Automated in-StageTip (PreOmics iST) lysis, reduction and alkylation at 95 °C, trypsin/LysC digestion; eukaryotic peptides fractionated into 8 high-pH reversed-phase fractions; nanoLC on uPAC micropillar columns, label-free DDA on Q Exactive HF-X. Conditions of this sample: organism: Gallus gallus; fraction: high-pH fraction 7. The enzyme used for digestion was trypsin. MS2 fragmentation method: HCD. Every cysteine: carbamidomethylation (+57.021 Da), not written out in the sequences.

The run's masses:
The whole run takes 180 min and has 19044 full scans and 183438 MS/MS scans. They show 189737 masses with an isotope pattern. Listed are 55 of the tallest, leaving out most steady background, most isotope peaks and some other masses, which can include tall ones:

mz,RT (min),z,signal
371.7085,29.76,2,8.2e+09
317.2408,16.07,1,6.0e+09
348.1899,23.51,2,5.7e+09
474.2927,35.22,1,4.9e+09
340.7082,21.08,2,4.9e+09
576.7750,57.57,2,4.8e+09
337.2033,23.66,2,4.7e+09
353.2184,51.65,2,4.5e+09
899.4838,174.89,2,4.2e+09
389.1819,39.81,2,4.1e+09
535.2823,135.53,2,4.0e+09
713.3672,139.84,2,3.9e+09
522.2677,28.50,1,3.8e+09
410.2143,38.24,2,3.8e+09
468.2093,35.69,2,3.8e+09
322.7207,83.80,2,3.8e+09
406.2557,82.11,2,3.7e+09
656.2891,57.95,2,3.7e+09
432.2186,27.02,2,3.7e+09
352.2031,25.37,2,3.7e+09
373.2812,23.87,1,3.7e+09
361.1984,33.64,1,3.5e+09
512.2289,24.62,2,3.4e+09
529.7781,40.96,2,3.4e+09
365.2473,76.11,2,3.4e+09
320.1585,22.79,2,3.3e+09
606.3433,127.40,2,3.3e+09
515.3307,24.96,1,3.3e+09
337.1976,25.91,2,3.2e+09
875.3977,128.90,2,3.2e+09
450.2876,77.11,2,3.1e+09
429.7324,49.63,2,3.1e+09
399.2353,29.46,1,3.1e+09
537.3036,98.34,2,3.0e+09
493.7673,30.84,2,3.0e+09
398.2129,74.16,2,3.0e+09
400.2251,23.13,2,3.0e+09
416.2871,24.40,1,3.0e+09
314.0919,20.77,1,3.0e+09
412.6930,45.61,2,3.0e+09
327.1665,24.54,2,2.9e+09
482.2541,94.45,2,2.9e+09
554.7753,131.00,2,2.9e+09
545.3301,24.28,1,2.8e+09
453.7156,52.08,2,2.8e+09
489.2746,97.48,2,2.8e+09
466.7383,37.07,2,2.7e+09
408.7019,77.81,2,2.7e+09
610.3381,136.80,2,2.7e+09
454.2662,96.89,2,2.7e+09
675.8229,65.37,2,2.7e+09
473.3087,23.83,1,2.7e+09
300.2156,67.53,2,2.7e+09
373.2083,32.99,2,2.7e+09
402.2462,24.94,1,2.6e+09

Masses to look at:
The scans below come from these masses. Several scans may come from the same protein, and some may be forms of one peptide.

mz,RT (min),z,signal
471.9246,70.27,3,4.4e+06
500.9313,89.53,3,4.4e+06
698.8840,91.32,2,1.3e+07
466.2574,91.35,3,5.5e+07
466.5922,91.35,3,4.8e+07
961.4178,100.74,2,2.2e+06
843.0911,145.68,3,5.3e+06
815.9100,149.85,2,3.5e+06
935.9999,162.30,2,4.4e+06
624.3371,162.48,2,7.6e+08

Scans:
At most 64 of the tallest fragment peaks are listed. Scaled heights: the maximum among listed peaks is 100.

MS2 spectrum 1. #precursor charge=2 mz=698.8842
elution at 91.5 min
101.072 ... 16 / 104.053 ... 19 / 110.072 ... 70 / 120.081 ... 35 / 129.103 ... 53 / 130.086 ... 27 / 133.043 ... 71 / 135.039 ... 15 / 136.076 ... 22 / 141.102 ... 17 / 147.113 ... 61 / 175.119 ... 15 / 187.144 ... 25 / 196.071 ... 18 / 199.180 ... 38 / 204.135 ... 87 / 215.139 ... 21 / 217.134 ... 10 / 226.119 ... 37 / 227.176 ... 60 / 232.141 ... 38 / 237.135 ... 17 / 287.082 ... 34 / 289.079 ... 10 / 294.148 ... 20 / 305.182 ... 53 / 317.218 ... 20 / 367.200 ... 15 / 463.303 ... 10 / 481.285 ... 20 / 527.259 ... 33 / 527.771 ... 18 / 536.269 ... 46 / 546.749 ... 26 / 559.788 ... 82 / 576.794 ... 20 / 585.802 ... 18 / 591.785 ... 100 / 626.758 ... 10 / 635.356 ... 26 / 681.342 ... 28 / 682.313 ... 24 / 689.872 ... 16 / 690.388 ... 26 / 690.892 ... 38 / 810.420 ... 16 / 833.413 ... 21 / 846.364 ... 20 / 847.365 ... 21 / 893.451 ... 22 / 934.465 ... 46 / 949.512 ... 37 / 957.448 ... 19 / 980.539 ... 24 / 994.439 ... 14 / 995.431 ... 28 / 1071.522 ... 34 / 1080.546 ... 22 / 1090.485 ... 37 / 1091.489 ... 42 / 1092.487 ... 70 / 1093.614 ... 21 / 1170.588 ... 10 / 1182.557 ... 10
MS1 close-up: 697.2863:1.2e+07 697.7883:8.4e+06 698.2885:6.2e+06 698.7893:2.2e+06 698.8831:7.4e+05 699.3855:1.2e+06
Peptide call: ILVHTDAAQMIGK
Conf.: 0.99
Protein: Selenocysteine lyase (SCLY, A0A8V1A7S2)
Labelled peaks:
101.072 ... 16 imm Q / 104.053 ... 19 imm M / 110.072 ... 70 imm H / 120.081 ... 35 unknown / 129.103 ... 53 y1-H2O+ / 130.086 ... 27 y1-NH3+ / 133.043 ... 71 unknown / 135.039 ... 15 unknown / 136.076 ... 22 unknown / 141.102 ... 17 unknown / 147.113 ... 61 y1+ / 175.119 ... 15 unknown / 187.144 ... 25 unknown / 196.071 ... 18 unknown / 199.180 ... 38 a2+ / 204.135 ... 87 y2+ / 215.139 ... 21 unknown / 217.134 ... 10 unknown / 226.119 ... 37 unknown / 227.176 ... 60 b2+ / 232.141 ... 38 unknown / 237.135 ... 17 unknown / 287.082 ... 34 unknown / 289.079 ... 10 unknown / 294.148 ... 20 unknown / 305.182 ... 53 unknown / 317.218 ... 20 y3+ / 367.200 ... 15 unknown / 463.303 ... 10 b4+ / 481.285 ... 20 unknown / 527.259 ... 33 y10-H2O++ / 527.771 ... 18 unknown / 536.269 ... 46 y10++ / 546.749 ... 26 unknown / 559.788 ... 82 unknown / 576.794 ... 20 y11-H2O++ / 585.802 ... 18 y11++ / 591.785 ... 100 unknown / 626.758 ... 10 unknown / 635.356 ... 26 unknown / 681.342 ... 28 unknown / 682.313 ... 24 unknown / 689.872 ... 16 parent-H2O++ / 690.388 ... 26 unknown / 690.892 ... 38 unknown / 810.420 ... 16 unknown / 833.413 ... 21 y8+ / 846.364 ... 20 unknown / 847.365 ... 21 unknown / 893.451 ... 22 unknown / 934.465 ... 46 y9+ / 949.512 ... 37 b9+ / 957.448 ... 19 unknown / 980.539 ... 24 unknown / 994.439 ... 14 unknown / 995.431 ... 28 unknown / 1071.522 ... 34 y10+ / 1080.546 ... 22 b10+ / 1090.485 ... 37 unknown / 1091.489 ... 42 unknown / 1092.487 ... 70 unknown / 1093.614 ... 21 unknown / 1170.588 ... 10 y11+ / 1182.557 ... 10 unknown

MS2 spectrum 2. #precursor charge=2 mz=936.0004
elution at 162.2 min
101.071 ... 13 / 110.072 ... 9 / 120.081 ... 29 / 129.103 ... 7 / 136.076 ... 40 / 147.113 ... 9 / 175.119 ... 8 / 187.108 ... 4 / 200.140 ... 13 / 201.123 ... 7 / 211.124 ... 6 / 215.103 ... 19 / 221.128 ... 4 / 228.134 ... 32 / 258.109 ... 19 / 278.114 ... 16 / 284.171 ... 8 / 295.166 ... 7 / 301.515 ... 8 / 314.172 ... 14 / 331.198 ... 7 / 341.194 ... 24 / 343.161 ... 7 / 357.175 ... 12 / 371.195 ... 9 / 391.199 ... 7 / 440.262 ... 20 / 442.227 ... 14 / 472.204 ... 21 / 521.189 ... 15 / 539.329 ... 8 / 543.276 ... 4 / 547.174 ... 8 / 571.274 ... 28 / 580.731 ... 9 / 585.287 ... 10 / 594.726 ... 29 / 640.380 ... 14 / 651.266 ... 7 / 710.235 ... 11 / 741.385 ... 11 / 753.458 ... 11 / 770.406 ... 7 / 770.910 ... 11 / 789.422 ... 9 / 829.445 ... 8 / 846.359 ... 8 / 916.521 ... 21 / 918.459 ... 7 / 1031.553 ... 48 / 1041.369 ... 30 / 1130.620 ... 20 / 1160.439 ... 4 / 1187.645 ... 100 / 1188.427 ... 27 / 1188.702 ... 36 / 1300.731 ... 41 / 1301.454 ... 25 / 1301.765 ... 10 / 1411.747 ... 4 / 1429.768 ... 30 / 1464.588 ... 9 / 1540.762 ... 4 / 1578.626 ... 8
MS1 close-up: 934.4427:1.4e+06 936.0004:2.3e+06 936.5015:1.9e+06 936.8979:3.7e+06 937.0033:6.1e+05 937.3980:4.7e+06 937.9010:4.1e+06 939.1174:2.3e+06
Peptide call: VDVQELGVDYLTVVGHK
Conf.: 0.99
Protein: Selenocysteine lyase (SCLY, A0A8V1A7S2)
Labelled peaks:
101.071 ... 13 imm Q / 110.072 ... 9 imm H / 120.081 ... 29 unknown / 129.103 ... 7 y1-H2O+ / 136.076 ... 40 imm Y / 147.113 ... 9 y1+ / 175.119 ... 8 unknown / 187.108 ... 4 a2+ / 200.140 ... 13 int(VQ-CO) / 201.123 ... 7 int(TV) / 211.124 ... 6 unknown / 215.103 ... 19 b2+ / 221.128 ... 4 unknown / 228.134 ... 32 int(VQ) / 258.109 ... 19 int(QE) / 278.114 ... 16 unknown / 284.171 ... 8 y2+ / 295.166 ... 7 unknown / 301.515 ... 8 unknown / 314.172 ... 14 b3+ / 331.198 ... 7 unknown / 341.194 ... 24 y3+ / 343.161 ... 7 int(DVQ) / 357.175 ... 12 int(VQE) / 371.195 ... 9 int(QEL) / 391.199 ... 7 unknown / 440.262 ... 20 y4+ / 442.227 ... 14 b4+ / 472.204 ... 21 int(DVQE) / 521.189 ... 15 unknown / 539.329 ... 8 y5+ / 543.276 ... 4 a5+ / 547.174 ... 8 unknown / 571.274 ... 28 b5+ / 580.731 ... 9 unknown / 585.287 ... 10 unknown / 594.726 ... 29 unknown / 640.380 ... 14 y6+ / 651.266 ... 7 unknown / 710.235 ... 11 unknown / 741.385 ... 11 b7+ / 753.458 ... 11 y7+ / 770.406 ... 7 y14-H2O++ / 770.910 ... 11 y14-NH3++ / 789.422 ... 9 unknown / 829.445 ... 8 unknown / 846.359 ... 8 unknown / 916.521 ... 21 y8+ / 918.459 ... 7 unknown / 1031.553 ... 48 y9+ / 1041.369 ... 30 unknown / 1130.620 ... 20 y10+ / 1160.439 ... 4 unknown / 1187.645 ... 100 y11+ / 1188.427 ... 27 unknown / 1188.702 ... 36 unknown / 1300.731 ... 41 y12+ / 1301.454 ... 25 unknown / 1301.765 ... 10 unknown / 1411.747 ... 4 y13-H2O+ / 1429.768 ... 30 y13+ / 1464.588 ... 9 unknown / 1540.762 ... 4 unknown / 1578.626 ... 8 unknown

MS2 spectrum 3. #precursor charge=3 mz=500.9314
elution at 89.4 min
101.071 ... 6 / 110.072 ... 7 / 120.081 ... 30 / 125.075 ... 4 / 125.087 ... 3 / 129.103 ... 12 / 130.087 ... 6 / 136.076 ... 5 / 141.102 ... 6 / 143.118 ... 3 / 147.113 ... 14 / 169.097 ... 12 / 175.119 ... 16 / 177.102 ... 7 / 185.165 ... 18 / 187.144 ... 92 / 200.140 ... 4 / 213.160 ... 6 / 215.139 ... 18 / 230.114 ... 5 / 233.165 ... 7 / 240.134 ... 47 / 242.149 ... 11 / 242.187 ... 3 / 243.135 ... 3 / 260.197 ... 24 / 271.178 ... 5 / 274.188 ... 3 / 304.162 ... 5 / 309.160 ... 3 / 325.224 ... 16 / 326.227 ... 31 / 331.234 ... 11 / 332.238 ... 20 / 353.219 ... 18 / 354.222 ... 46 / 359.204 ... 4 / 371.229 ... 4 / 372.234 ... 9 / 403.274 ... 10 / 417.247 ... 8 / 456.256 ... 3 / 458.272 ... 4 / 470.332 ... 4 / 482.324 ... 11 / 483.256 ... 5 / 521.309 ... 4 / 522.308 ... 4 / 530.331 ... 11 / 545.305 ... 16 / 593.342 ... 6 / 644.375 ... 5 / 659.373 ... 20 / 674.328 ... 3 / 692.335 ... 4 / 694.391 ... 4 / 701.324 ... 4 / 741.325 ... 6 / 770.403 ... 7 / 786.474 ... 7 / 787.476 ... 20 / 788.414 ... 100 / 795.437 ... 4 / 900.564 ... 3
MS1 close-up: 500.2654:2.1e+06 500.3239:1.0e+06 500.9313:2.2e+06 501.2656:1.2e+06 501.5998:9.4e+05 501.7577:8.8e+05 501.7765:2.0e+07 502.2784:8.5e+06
Peptide call: GHLAETTFVSVSPR
Conf.: 0.90
Protein: Selenocysteine lyase (SCLY, A0A8V1A7S2)
Labelled peaks:
101.071 ... 6 unknown / 110.072 ... 7 imm H / 120.081 ... 30 imm F / 125.075 ... 4 unknown / 125.087 ... 3 unknown / 129.103 ... 12 unknown / 130.087 ... 6 unknown / 136.076 ... 5 unknown / 141.102 ... 6 unknown / 143.118 ... 3 unknown / 147.113 ... 14 unknown / 169.097 ... 12 unknown / 175.119 ... 16 y1+ / 177.102 ... 7 unknown / 185.165 ... 18 unknown / 187.144 ... 92 unknown / 200.140 ... 4 unknown / 213.160 ... 6 unknown / 215.139 ... 18 unknown / 230.114 ... 5 unknown / 233.165 ... 7 unknown / 240.134 ... 47 unknown / 242.149 ... 11 unknown / 242.187 ... 3 unknown / 243.135 ... 3 unknown / 260.197 ... 24 unknown / 271.178 ... 5 unknown / 274.188 ... 3 unknown / 304.162 ... 5 unknown / 309.160 ... 3 unknown / 325.224 ... 16 unknown / 326.227 ... 31 unknown / 331.234 ... 11 unknown / 332.238 ... 20 unknown / 353.219 ... 18 unknown / 354.222 ... 46 unknown / 359.204 ... 4 y3+ / 371.229 ... 4 unknown / 372.234 ... 9 unknown / 403.274 ... 10 unknown / 417.247 ... 8 unknown / 456.256 ... 3 unknown / 458.272 ... 4 y4+ / 470.332 ... 4 unknown / 482.324 ... 11 unknown / 483.256 ... 5 unknown / 521.309 ... 4 unknown / 522.308 ... 4 unknown / 530.331 ... 11 unknown / 545.305 ... 16 y5+ / 593.342 ... 6 unknown / 644.375 ... 5 y6+ / 659.373 ... 20 unknown / 674.328 ... 3 unknown / 692.335 ... 4 b7-H2O+ / 694.391 ... 4 unknown / 701.324 ... 4 unknown / 741.325 ... 6 unknown / 770.403 ... 7 unknown / 786.474 ... 7 unknown / 787.476 ... 20 unknown / 788.414 ... 100 unknown / 795.437 ... 4 unknown / 900.564 ... 3 unknown

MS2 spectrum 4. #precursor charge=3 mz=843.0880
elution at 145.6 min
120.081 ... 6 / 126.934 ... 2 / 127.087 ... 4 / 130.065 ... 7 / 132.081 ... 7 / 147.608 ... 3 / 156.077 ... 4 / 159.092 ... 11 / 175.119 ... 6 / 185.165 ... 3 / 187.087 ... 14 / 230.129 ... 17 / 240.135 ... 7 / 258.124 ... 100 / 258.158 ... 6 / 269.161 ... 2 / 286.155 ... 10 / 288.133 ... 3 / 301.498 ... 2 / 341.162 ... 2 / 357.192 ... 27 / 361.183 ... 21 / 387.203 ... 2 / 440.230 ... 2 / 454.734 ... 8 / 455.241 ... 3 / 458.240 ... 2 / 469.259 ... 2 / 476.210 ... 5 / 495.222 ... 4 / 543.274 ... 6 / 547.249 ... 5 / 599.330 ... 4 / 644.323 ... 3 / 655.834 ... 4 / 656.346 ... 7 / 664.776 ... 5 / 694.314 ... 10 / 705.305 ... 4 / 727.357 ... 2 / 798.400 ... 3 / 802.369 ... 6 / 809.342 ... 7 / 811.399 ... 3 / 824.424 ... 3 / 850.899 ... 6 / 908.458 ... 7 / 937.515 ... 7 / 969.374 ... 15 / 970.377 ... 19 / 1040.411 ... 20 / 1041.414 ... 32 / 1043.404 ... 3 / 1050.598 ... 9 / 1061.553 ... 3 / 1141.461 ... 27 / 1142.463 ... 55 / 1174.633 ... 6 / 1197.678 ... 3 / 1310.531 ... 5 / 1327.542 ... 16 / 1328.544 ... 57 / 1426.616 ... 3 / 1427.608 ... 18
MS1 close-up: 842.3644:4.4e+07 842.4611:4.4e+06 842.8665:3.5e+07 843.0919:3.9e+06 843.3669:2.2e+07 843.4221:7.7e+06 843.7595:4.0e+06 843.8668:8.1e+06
Peptide call: LVGGRPEDIIFTSGGTEANNMVIH
Conf.: 0.90
Protein: Selenocysteine lyase (SCLY, A0A8V1A7S2)
Labelled peaks:
120.081 ... 6 imm F / 126.934 ... 2 unknown / 127.087 ... 4 unknown / 130.065 ... 7 unknown / 132.081 ... 7 unknown / 147.608 ... 3 unknown / 156.077 ... 4 y1+ / 159.092 ... 11 unknown / 175.119 ... 6 unknown / 185.165 ... 3 a2+ / 187.087 ... 14 unknown / 230.129 ... 17 unknown / 240.135 ... 7 unknown / 258.124 ... 100 unknown / 258.158 ... 6 unknown / 269.161 ... 2 y2+ / 286.155 ... 10 unknown / 288.133 ... 3 unknown / 301.498 ... 2 unknown / 341.162 ... 2 unknown / 357.192 ... 27 unknown / 361.183 ... 21 unknown / 387.203 ... 2 unknown / 440.230 ... 2 unknown / 454.734 ... 8 unknown / 455.241 ... 3 unknown / 458.240 ... 2 unknown / 469.259 ... 2 b9++ / 476.210 ... 5 unknown / 495.222 ... 4 unknown / 543.274 ... 6 unknown / 547.249 ... 5 unknown / 599.330 ... 4 b11++ / 644.323 ... 3 unknown / 655.834 ... 4 unknown / 656.346 ... 7 unknown / 664.776 ... 5 unknown / 694.314 ... 10 unknown / 705.305 ... 4 unknown / 727.357 ... 2 y6+ / 798.400 ... 3 y7+ / 802.369 ... 6 unknown / 809.342 ... 7 unknown / 811.399 ... 3 unknown / 824.424 ... 3 b8+ / 850.899 ... 6 unknown / 908.458 ... 7 unknown / 937.515 ... 7 b9+ / 969.374 ... 15 unknown / 970.377 ... 19 unknown / 1040.411 ... 20 unknown / 1041.414 ... 32 unknown / 1043.404 ... 3 unknown / 1050.598 ... 9 b10+ / 1061.553 ... 3 unknown / 1141.461 ... 27 unknown / 1142.463 ... 55 unknown / 1174.633 ... 6 unknown / 1197.678 ... 3 b11+ / 1310.531 ... 5 unknown / 1327.542 ... 16 unknown / 1328.544 ... 57 unknown / 1426.616 ... 3 unknown / 1427.608 ... 18 unknown

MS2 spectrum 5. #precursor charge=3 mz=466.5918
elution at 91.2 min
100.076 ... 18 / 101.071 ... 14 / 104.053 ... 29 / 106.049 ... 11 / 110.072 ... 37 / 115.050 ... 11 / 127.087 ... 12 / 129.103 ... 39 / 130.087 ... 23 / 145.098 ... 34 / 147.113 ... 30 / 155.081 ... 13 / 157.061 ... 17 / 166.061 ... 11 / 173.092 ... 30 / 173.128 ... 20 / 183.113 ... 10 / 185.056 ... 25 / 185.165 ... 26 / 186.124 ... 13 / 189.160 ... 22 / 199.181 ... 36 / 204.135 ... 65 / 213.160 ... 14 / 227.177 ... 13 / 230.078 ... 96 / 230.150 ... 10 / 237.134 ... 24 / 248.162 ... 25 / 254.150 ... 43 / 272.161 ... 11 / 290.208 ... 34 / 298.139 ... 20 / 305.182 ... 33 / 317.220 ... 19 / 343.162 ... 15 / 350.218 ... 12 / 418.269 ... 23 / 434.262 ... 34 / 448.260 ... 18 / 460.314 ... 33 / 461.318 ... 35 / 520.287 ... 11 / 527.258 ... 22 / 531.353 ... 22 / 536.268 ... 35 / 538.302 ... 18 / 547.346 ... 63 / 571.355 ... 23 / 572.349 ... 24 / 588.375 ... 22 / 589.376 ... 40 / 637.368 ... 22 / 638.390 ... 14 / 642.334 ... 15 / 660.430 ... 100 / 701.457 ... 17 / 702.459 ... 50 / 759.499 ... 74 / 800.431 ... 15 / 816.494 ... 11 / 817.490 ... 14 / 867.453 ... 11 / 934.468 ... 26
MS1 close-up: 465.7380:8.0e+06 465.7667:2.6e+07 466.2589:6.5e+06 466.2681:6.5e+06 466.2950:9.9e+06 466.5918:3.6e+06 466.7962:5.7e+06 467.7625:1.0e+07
Peptide call: ILVHTDAAQMIGK as its M+1 isotope
Conf.: 0.99
Protein: Selenocysteine lyase (SCLY, A0A8V1A7S2)
Labelled peaks:
100.076 ... 18 unknown / 101.071 ... 14 imm Q / 104.053 ... 29 imm M / 106.049 ... 11 unknown / 110.072 ... 37 imm H / 115.050 ... 11 unknown / 127.087 ... 12 unknown / 129.103 ... 39 y1-H2O+ / 130.087 ... 23 y1-NH3+ / 145.098 ... 34 unknown / 147.113 ... 30 y1+ / 155.081 ... 13 unknown / 157.061 ... 17 unknown / 166.061 ... 11 unknown / 173.092 ... 30 unknown / 173.128 ... 20 unknown / 183.113 ... 10 unknown / 185.056 ... 25 unknown / 185.165 ... 26 unknown / 186.124 ... 13 y2-H2O+ / 189.160 ... 22 unknown / 199.181 ... 36 a2+ / 204.135 ... 65 y2+ / 213.160 ... 14 unknown / 227.177 ... 13 b2+ / 230.078 ... 96 unknown / 230.150 ... 10 unknown / 237.134 ... 24 unknown / 248.162 ... 25 unknown / 254.150 ... 43 unknown / 272.161 ... 11 unknown / 290.208 ... 34 unknown / 298.139 ... 20 unknown / 305.182 ... 33 unknown / 317.220 ... 19 y3+ / 343.162 ... 15 unknown / 350.218 ... 12 int(LVH) / 418.269 ... 23 unknown / 434.262 ... 34 unknown / 448.260 ... 18 y4+ / 460.314 ... 33 unknown / 461.318 ... 35 unknown / 520.287 ... 11 unknown / 527.258 ... 22 y10-H2O++ / 531.353 ... 22 unknown / 536.268 ... 35 y10++ / 538.302 ... 18 unknown / 547.346 ... 63 unknown / 571.355 ... 23 unknown / 572.349 ... 24 unknown / 588.375 ... 22 unknown / 589.376 ... 40 unknown / 637.368 ... 22 unknown / 638.390 ... 14 unknown / 642.334 ... 15 unknown / 660.430 ... 100 unknown / 701.457 ... 17 unknown / 702.459 ... 50 unknown / 759.499 ... 74 unknown / 800.431 ... 15 unknown / 816.494 ... 11 unknown / 817.490 ... 14 unknown / 867.453 ... 11 unknown / 934.468 ... 26 y9+

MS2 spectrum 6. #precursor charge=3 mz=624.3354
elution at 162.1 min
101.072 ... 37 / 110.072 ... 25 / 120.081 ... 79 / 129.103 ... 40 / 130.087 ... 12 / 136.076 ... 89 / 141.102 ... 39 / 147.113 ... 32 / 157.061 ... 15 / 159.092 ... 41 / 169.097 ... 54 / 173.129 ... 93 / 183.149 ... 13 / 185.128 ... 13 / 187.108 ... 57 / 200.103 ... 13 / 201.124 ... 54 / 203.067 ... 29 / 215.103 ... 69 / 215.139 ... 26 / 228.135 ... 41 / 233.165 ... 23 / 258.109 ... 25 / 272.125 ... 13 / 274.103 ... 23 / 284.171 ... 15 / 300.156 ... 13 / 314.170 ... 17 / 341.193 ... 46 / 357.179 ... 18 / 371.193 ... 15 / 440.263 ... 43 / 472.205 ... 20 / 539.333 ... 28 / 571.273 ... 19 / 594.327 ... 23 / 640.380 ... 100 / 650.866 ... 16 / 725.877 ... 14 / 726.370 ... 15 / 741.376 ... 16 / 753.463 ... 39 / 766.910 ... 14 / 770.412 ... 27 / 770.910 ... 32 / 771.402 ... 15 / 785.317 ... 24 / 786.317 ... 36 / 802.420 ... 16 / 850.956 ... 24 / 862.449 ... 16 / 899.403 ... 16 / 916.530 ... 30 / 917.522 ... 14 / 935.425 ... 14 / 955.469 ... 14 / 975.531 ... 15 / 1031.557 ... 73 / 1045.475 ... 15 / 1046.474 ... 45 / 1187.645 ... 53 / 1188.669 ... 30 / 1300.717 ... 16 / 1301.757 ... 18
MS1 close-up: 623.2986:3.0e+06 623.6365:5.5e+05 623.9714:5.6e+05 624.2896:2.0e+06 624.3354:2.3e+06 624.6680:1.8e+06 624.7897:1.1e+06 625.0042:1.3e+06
Same neutral mass as scan 2, in a different charge state and at about the same time. Shared peaks include that scan's y4+, y5+, y6+, y7+, y8+, y9+, y11+ and y12+.
Peptide call: VDVQELGVDYLTVVGHK
Conf.: 0.99
Protein: Selenocysteine lyase (SCLY, A0A8V1A7S2)
Labelled peaks:
101.072 ... 37 imm Q / 110.072 ... 25 imm H / 120.081 ... 79 unknown / 129.103 ... 40 y1-H2O+ / 130.087 ... 12 y1-NH3+ / 136.076 ... 89 imm Y / 141.102 ... 39 unknown / 147.113 ... 32 y1+ / 157.061 ... 15 unknown / 159.092 ... 41 unknown / 169.097 ... 54 unknown / 173.129 ... 93 int(TV-CO) / 183.149 ... 13 unknown / 185.128 ... 13 unknown / 187.108 ... 57 a2+ / 200.103 ... 13 unknown / 201.124 ... 54 int(TV) / 203.067 ... 29 unknown / 215.103 ... 69 b2+ / 215.139 ... 26 int(LT) / 228.135 ... 41 int(VQ) / 233.165 ... 23 unknown / 258.109 ... 25 int(QE) / 272.125 ... 13 int(GVD) / 274.103 ... 23 unknown / 284.171 ... 15 y2+ / 300.156 ... 13 int(ELG) / 314.170 ... 17 b3+ / 341.193 ... 46 y3+ / 357.179 ... 18 int(VQE) / 371.193 ... 15 int(QEL) / 440.263 ... 43 y4+ / 472.205 ... 20 int(DVQE) / 539.333 ... 28 y5+ / 571.273 ... 19 b5+ / 594.327 ... 23 y11++ / 640.380 ... 100 y6+ / 650.866 ... 16 y12++ / 725.877 ... 14 unknown / 726.370 ... 15 unknown / 741.376 ... 16 b7+ / 753.463 ... 39 y7+ / 766.910 ... 14 unknown / 770.412 ... 27 y14-H2O++ / 770.910 ... 32 y14-NH3++ / 771.402 ... 15 unknown / 785.317 ... 24 unknown / 786.317 ... 36 unknown / 802.420 ... 16 unknown / 850.956 ... 24 unknown / 862.449 ... 16 unknown / 899.403 ... 16 unknown / 916.530 ... 30 y8+ / 917.522 ... 14 unknown / 935.425 ... 14 unknown / 955.469 ... 14 b9+ / 975.531 ... 15 unknown / 1031.557 ... 73 y9+ / 1045.475 ... 15 unknown / 1046.474 ... 45 unknown / 1187.645 ... 53 y11+ / 1188.669 ... 30 unknown / 1300.717 ... 16 y12+ / 1301.757 ... 18 unknown

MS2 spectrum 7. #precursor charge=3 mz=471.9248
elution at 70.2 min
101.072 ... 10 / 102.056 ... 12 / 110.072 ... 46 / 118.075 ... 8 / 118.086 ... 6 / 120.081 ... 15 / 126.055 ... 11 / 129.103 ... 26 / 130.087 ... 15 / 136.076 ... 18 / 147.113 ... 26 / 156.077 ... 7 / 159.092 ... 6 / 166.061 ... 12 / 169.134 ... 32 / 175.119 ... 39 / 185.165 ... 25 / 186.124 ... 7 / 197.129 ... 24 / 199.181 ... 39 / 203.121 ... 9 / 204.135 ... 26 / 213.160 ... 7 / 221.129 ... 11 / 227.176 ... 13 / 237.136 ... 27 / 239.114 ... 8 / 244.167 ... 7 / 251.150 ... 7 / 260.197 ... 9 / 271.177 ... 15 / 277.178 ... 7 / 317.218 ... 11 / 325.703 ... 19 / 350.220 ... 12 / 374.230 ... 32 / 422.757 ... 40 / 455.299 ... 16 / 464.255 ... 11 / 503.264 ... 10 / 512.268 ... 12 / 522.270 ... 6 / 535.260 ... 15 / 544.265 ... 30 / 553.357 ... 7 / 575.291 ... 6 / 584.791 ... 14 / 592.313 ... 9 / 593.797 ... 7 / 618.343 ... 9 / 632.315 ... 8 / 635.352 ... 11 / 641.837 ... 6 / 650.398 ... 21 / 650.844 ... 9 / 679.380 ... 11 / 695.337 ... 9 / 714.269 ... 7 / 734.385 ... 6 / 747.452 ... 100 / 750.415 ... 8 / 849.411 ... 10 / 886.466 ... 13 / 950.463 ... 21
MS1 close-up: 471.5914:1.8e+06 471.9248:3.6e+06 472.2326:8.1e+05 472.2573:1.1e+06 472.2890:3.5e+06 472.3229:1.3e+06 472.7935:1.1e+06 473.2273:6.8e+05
Peptide call: ILVHTDAAQM(ox)IGK as its M+1 isotope
Conf.: 0.99
Protein: Selenocysteine lyase (SCLY, A0A8V1A7S2)
Labelled peaks:
101.072 ... 10 imm Q / 102.056 ... 12 unknown / 110.072 ... 46 imm H / 118.075 ... 8 unknown / 118.086 ... 6 unknown / 120.081 ... 15 unknown / 126.055 ... 11 unknown / 129.103 ... 26 y1-H2O+ / 130.087 ... 15 y1-NH3+ / 136.076 ... 18 unknown / 147.113 ... 26 y1+ / 156.077 ... 7 unknown / 159.092 ... 6 unknown / 166.061 ... 12 unknown / 169.134 ... 32 unknown / 175.119 ... 39 unknown / 185.165 ... 25 unknown / 186.124 ... 7 y2-H2O+ / 197.129 ... 24 unknown / 199.181 ... 39 a2+ / 203.121 ... 9 unknown / 204.135 ... 26 y2+ / 213.160 ... 7 unknown / 221.129 ... 11 unknown / 227.176 ... 13 b2+ / 237.136 ... 27 unknown / 239.114 ... 8 unknown / 244.167 ... 7 unknown / 251.150 ... 7 unknown / 260.197 ... 9 unknown / 271.177 ... 15 unknown / 277.178 ... 7 unknown / 317.218 ... 11 y3+ / 325.703 ... 19 unknown / 350.220 ... 12 int(LVH) / 374.230 ... 32 unknown / 422.757 ... 40 unknown / 455.299 ... 16 unknown / 464.255 ... 11 y4+ / 503.264 ... 10 unknown / 512.268 ... 12 y10-CH4SO++ / 522.270 ... 6 unknown / 535.260 ... 15 y10-H2O++ / 544.265 ... 30 y10++ / 553.357 ... 7 unknown / 575.291 ... 6 y5-NH3+ / 584.791 ... 14 y11-H2O++ / 592.313 ... 9 y5+ / 593.797 ... 7 y11++ / 618.343 ... 9 unknown / 632.315 ... 8 unknown / 635.352 ... 11 unknown / 641.837 ... 6 unknown / 650.398 ... 21 unknown / 650.844 ... 9 unknown / 679.380 ... 11 b6+ / 695.337 ... 9 unknown / 714.269 ... 7 unknown / 734.385 ... 6 y7+ / 747.452 ... 100 unknown / 750.415 ... 8 b7+ / 849.411 ... 10 y8+ / 886.466 ... 13 y9-CH4SO+ / 950.463 ... 21 y9+

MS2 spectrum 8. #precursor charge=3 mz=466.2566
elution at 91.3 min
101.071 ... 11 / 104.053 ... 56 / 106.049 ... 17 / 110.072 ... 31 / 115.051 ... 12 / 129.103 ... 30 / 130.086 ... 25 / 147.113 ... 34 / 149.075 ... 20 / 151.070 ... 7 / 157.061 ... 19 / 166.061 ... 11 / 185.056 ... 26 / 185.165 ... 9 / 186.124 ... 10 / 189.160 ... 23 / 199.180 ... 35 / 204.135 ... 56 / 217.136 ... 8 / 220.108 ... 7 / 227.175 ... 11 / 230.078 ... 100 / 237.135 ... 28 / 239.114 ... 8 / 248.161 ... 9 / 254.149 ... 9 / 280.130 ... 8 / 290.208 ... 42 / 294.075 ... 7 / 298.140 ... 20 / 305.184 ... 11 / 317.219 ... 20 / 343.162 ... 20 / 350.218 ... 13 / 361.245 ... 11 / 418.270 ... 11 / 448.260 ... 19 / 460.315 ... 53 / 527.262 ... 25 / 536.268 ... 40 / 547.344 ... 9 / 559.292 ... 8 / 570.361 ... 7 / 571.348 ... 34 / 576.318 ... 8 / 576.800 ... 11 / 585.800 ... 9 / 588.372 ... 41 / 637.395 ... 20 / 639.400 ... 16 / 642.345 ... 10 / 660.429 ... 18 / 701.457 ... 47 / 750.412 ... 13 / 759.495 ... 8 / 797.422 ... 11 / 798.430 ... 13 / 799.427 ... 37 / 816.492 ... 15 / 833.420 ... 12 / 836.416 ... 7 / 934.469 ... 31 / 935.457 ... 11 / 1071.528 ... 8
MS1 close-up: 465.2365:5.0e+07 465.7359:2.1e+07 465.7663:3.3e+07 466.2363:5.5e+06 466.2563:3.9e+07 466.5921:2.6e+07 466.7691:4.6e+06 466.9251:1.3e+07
Same neutral mass as scan 1, at another charge and at about the same time. Recurring here: that scan's y1+, y2+, y3+, y8+, y9+, y10+, y10++ and y11++.
Peptide call: ILVHTDAAQMIGK
Conf.: 0.99
Protein: Selenocysteine lyase (SCLY, A0A8V1A7S2)
Labelled peaks:
101.071 ... 11 imm Q / 104.053 ... 56 imm M / 106.049 ... 17 unknown / 110.072 ... 31 imm H / 115.051 ... 12 unknown / 129.103 ... 30 y1-H2O+ / 130.086 ... 25 y1-NH3+ / 147.113 ... 34 y1+ / 149.075 ... 20 unknown / 151.070 ... 7 unknown / 157.061 ... 19 unknown / 166.061 ... 11 unknown / 185.056 ... 26 unknown / 185.165 ... 9 unknown / 186.124 ... 10 y2-H2O+ / 189.160 ... 23 unknown / 199.180 ... 35 a2+ / 204.135 ... 56 y2+ / 217.136 ... 8 unknown / 220.108 ... 7 unknown / 227.175 ... 11 b2+ / 230.078 ... 100 unknown / 237.135 ... 28 unknown / 239.114 ... 8 unknown / 248.161 ... 9 unknown / 254.149 ... 9 unknown / 280.130 ... 8 unknown / 290.208 ... 42 unknown / 294.075 ... 7 unknown / 298.140 ... 20 unknown / 305.184 ... 11 unknown / 317.219 ... 20 y3+ / 343.162 ... 20 unknown / 350.218 ... 13 int(LVH) / 361.245 ... 11 unknown / 418.270 ... 11 unknown / 448.260 ... 19 y4+ / 460.315 ... 53 unknown / 527.262 ... 25 y10-H2O++ / 536.268 ... 40 y10++ / 547.344 ... 9 unknown / 559.292 ... 8 y5-NH3+ / 570.361 ... 7 unknown / 571.348 ... 34 unknown / 576.318 ... 8 y5+ / 576.800 ... 11 y11-H2O++ / 585.800 ... 9 y11++ / 588.372 ... 41 unknown / 637.395 ... 20 unknown / 639.400 ... 16 unknown / 642.345 ... 10 y12++ / 660.429 ... 18 unknown / 701.457 ... 47 unknown / 750.412 ... 13 b7+ / 759.495 ... 8 unknown / 797.422 ... 11 unknown / 798.430 ... 13 unknown / 799.427 ... 37 unknown / 816.492 ... 15 unknown / 833.420 ... 12 y8+ / 836.416 ... 7 unknown / 934.469 ... 31 y9+ / 935.457 ... 11 unknown / 1071.528 ... 8 y10+

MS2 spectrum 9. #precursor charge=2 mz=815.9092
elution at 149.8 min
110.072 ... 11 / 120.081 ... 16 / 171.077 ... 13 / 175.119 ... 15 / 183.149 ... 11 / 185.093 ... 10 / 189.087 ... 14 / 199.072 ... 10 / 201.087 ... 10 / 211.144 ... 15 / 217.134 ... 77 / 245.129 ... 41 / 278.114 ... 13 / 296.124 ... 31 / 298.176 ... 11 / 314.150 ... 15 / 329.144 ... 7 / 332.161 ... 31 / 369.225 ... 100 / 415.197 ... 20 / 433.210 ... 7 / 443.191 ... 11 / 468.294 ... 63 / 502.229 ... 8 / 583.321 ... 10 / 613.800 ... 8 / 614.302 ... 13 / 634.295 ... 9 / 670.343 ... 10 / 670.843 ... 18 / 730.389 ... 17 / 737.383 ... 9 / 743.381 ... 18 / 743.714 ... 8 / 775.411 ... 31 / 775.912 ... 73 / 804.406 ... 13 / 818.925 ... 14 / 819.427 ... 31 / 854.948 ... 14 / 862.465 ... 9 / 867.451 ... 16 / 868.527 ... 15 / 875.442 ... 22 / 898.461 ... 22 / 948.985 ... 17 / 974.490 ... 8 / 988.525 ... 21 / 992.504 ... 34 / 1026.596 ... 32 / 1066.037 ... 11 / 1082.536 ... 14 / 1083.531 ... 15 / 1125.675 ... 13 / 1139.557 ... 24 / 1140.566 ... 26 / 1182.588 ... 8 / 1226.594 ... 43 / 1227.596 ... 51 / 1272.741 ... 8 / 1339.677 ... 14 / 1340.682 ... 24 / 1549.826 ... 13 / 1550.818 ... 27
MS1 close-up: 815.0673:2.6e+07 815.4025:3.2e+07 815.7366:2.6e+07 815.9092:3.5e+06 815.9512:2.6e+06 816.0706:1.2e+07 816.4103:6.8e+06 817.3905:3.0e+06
Peptide call: AEVDDILAAVRPTTC
Conf.: 0.75
Protein: Selenocysteine lyase (SCLY, A0A8V1A7S2), if the peptide is right
Labelled peaks:
110.072 ... 11 unknown / 120.081 ... 16 unknown / 171.077 ... 13 unknown / 175.119 ... 15 unknown / 183.149 ... 11 unknown / 185.093 ... 10 unknown / 189.087 ... 14 unknown / 199.072 ... 10 unknown / 201.087 ... 10 b2+ / 211.144 ... 15 unknown / 217.134 ... 77 unknown / 245.129 ... 41 unknown / 278.114 ... 13 unknown / 296.124 ... 31 unknown / 298.176 ... 11 unknown / 314.150 ... 15 unknown / 329.144 ... 7 unknown / 332.161 ... 31 unknown / 369.225 ... 100 unknown / 415.197 ... 20 unknown / 433.210 ... 7 unknown / 443.191 ... 11 unknown / 468.294 ... 63 unknown / 502.229 ... 8 unknown / 583.321 ... 10 unknown / 613.800 ... 8 unknown / 614.302 ... 13 unknown / 634.295 ... 9 y5+ / 670.343 ... 10 unknown / 670.843 ... 18 unknown / 730.389 ... 17 unknown / 737.383 ... 9 unknown / 743.381 ... 18 unknown / 743.714 ... 8 unknown / 775.411 ... 31 unknown / 775.912 ... 73 unknown / 804.406 ... 13 y7+ / 818.925 ... 14 unknown / 819.427 ... 31 unknown / 854.948 ... 14 unknown / 862.465 ... 9 unknown / 867.451 ... 16 unknown / 868.527 ... 15 unknown / 875.442 ... 22 y8+ / 898.461 ... 22 b9+ / 948.985 ... 17 unknown / 974.490 ... 8 unknown / 988.525 ... 21 y9+ / 992.504 ... 34 unknown / 1026.596 ... 32 unknown / 1066.037 ... 11 unknown / 1082.536 ... 14 unknown / 1083.531 ... 15 unknown / 1125.675 ... 13 unknown / 1139.557 ... 24 unknown / 1140.566 ... 26 unknown / 1182.588 ... 8 unknown / 1226.594 ... 43 unknown / 1227.596 ... 51 unknown / 1272.741 ... 8 unknown / 1339.677 ... 14 unknown / 1340.682 ... 24 unknown / 1549.826 ... 13 unknown / 1550.818 ... 27 unknown

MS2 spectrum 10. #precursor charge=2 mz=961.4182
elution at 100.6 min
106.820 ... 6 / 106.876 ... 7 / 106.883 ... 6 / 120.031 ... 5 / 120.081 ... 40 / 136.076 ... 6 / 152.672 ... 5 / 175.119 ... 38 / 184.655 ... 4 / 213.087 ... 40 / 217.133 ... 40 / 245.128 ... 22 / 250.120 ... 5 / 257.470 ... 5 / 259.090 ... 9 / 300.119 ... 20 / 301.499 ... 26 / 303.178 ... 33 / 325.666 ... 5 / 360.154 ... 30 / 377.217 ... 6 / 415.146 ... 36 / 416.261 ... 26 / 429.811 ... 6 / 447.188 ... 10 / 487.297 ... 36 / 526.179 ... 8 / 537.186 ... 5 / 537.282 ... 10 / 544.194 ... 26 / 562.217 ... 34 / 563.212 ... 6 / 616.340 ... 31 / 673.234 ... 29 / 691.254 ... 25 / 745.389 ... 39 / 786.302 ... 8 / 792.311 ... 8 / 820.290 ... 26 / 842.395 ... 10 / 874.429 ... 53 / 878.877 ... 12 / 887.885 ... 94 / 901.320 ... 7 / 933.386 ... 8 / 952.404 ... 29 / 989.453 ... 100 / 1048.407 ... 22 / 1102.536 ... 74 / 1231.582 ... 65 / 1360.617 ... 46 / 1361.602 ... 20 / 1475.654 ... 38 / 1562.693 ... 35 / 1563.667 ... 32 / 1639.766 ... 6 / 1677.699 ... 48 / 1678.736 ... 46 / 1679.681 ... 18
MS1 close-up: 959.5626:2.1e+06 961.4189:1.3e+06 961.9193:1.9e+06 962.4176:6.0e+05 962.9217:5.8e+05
Peptide call: FPDSDEELDEEEAIQR
Conf.: 0.99
Protein: Zinc finger FYVE-type containing 19 (ZFYVE19, A0A8V0ZUQ3)
Labelled peaks:
106.820 ... 6 unknown / 106.876 ... 7 unknown / 106.883 ... 6 unknown / 120.031 ... 5 unknown / 120.081 ... 40 imm F / 136.076 ... 6 unknown / 152.672 ... 5 unknown / 175.119 ... 38 y1+ / 184.655 ... 4 unknown / 213.087 ... 40 int(PD) / 217.133 ... 40 a2+ / 245.128 ... 22 b2+ / 250.120 ... 5 unknown / 257.470 ... 5 unknown / 259.090 ... 9 int(EE) / 300.119 ... 20 int(PDS) / 301.499 ... 26 unknown / 303.178 ... 33 y2+ / 325.666 ... 5 unknown / 360.154 ... 30 b3+ / 377.217 ... 6 unknown / 415.146 ... 36 int(PDSD) / 416.261 ... 26 y3+ / 429.811 ... 6 unknown / 447.188 ... 10 b4+ / 487.297 ... 36 y4+ / 526.179 ... 8 unknown / 537.186 ... 5 unknown / 537.282 ... 10 unknown / 544.194 ... 26 b5-H2O+ / 562.217 ... 34 b5+ / 563.212 ... 6 unknown / 616.340 ... 31 y5+ / 673.234 ... 29 int(PDSDEE) / 691.254 ... 25 b6+ / 745.389 ... 39 y6+ / 786.302 ... 8 unknown / 792.311 ... 8 unknown / 820.290 ... 26 b7+ / 842.395 ... 10 unknown / 874.429 ... 53 y7+ / 878.877 ... 12 y15-H2O++ / 887.885 ... 94 y15++ / 901.320 ... 7 unknown / 933.386 ... 8 b8+ / 952.404 ... 29 parent-H2O++ / 989.453 ... 100 y8+ / 1048.407 ... 22 b9+ / 1102.536 ... 74 y9+ / 1231.582 ... 65 y10+ / 1360.617 ... 46 y11+ / 1361.602 ... 20 unknown / 1475.654 ... 38 y12+ / 1562.693 ... 35 y13+ / 1563.667 ... 32 unknown / 1639.766 ... 6 unknown / 1677.699 ... 48 y14+ / 1678.736 ... 46 unknown / 1679.681 ... 18 unknown

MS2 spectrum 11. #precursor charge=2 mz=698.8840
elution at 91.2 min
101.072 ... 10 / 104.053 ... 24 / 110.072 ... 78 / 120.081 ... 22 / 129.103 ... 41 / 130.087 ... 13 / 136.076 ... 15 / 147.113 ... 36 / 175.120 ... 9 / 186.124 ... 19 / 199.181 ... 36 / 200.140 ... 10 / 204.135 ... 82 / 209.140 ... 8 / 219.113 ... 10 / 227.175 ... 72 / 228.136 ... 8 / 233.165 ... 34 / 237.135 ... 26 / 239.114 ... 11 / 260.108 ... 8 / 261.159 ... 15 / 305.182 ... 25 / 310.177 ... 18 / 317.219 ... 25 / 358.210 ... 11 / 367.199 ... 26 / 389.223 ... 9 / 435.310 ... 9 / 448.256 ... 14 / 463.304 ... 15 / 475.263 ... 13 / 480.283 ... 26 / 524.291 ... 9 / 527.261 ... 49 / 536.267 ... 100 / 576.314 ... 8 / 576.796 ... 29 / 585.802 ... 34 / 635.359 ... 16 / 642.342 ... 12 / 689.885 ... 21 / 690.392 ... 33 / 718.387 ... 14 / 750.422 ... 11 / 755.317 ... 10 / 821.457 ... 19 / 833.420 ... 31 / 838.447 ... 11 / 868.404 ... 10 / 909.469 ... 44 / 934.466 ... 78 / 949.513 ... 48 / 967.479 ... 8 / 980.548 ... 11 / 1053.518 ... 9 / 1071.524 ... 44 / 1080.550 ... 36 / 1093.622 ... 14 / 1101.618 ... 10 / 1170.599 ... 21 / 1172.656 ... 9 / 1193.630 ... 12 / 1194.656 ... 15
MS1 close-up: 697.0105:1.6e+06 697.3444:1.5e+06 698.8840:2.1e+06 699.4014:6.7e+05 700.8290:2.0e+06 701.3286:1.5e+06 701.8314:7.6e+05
Same precursor as scan 1 and at about the same time. The peaks in common include that scan's y2+, y3+, y8+, y9+, y10+, y10++, y11+ and y11++.
Peptide call: ILVHTDAAQMIGK
Conf.: 0.99
Protein: Selenocysteine lyase (SCLY, A0A8V1A7S2)
Labelled peaks:
101.072 ... 10 imm Q / 104.053 ... 24 imm M / 110.072 ... 78 imm H / 120.081 ... 22 unknown / 129.103 ... 41 y1-H2O+ / 130.087 ... 13 y1-NH3+ / 136.076 ... 15 unknown / 147.113 ... 36 y1+ / 175.120 ... 9 unknown / 186.124 ... 19 y2-H2O+ / 199.181 ... 36 a2+ / 200.140 ... 10 unknown / 204.135 ... 82 y2+ / 209.140 ... 8 int(VH-CO) / 219.113 ... 10 unknown / 227.175 ... 72 b2+ / 228.136 ... 8 unknown / 233.165 ... 34 unknown / 237.135 ... 26 int(VH) / 239.114 ... 11 int(HT) / 260.108 ... 8 int(QM) / 261.159 ... 15 unknown / 305.182 ... 25 unknown / 310.177 ... 18 unknown / 317.219 ... 25 y3+ / 358.210 ... 11 unknown / 367.199 ... 26 unknown / 389.223 ... 9 unknown / 435.310 ... 9 a4+ / 448.256 ... 14 y4+ / 463.304 ... 15 b4+ / 475.263 ... 13 b9++ / 480.283 ... 26 unknown / 524.291 ... 9 unknown / 527.261 ... 49 y10-H2O++ / 536.267 ... 100 y10++ / 576.314 ... 8 y5+ / 576.796 ... 29 y11-H2O++ / 585.802 ... 34 y11++ / 635.359 ... 16 unknown / 642.342 ... 12 y12++ / 689.885 ... 21 parent-H2O++ / 690.392 ... 33 parent-H2O++ isotope / 718.387 ... 14 y7+ / 750.422 ... 11 b7+ / 755.317 ... 10 unknown / 821.457 ... 19 b8+ / 833.420 ... 31 y8+ / 838.447 ... 11 unknown / 868.404 ... 10 unknown / 909.469 ... 44 unknown / 934.466 ... 78 y9+ / 949.513 ... 48 b9+ / 967.479 ... 8 unknown / 980.548 ... 11 unknown / 1053.518 ... 9 y10-H2O+ / 1071.524 ... 44 y10+ / 1080.550 ... 36 b10+ / 1093.622 ... 14 unknown / 1101.618 ... 10 unknown / 1170.599 ... 21 y11+ / 1172.656 ... 9 unknown / 1193.630 ... 12 b11+ / 1194.656 ... 15 unknown

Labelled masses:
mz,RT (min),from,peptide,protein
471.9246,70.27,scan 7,ILVHTDAAQM(ox)IGK as its M+1 isotope,SCLY
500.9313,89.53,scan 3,GHLAETTFVSVSPR,SCLY
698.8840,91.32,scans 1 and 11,ILVHTDAAQMIGK,SCLY
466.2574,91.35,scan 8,ILVHTDAAQMIGK,SCLY
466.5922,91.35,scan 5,ILVHTDAAQMIGK as its M+1 isotope,SCLY
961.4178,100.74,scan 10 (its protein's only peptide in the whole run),FPDSDEELDEEEAIQR,ZFYVE19 (rests on one peptide)
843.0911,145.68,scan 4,LVGGRPEDIIFTSGGTEANNMVIH,SCLY
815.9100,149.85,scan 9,AEVDDILAAVRPTTC (uncertain),"SCLY, if the peptide is right"
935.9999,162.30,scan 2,VDVQELGVDYLTVVGHK,SCLY
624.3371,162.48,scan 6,VDVQELGVDYLTVVGHK,SCLY

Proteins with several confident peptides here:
- Scans 1, 2, 3, 4, 5, 6, 7, 8 and 11: 4 peptides of Selenocysteine lyase (SCLY, A0A8V1A7S2). These scans cover residues 100-123, 162-175, 232-244 and 247-263 of its 451 residues. Scan 9 may belong here too.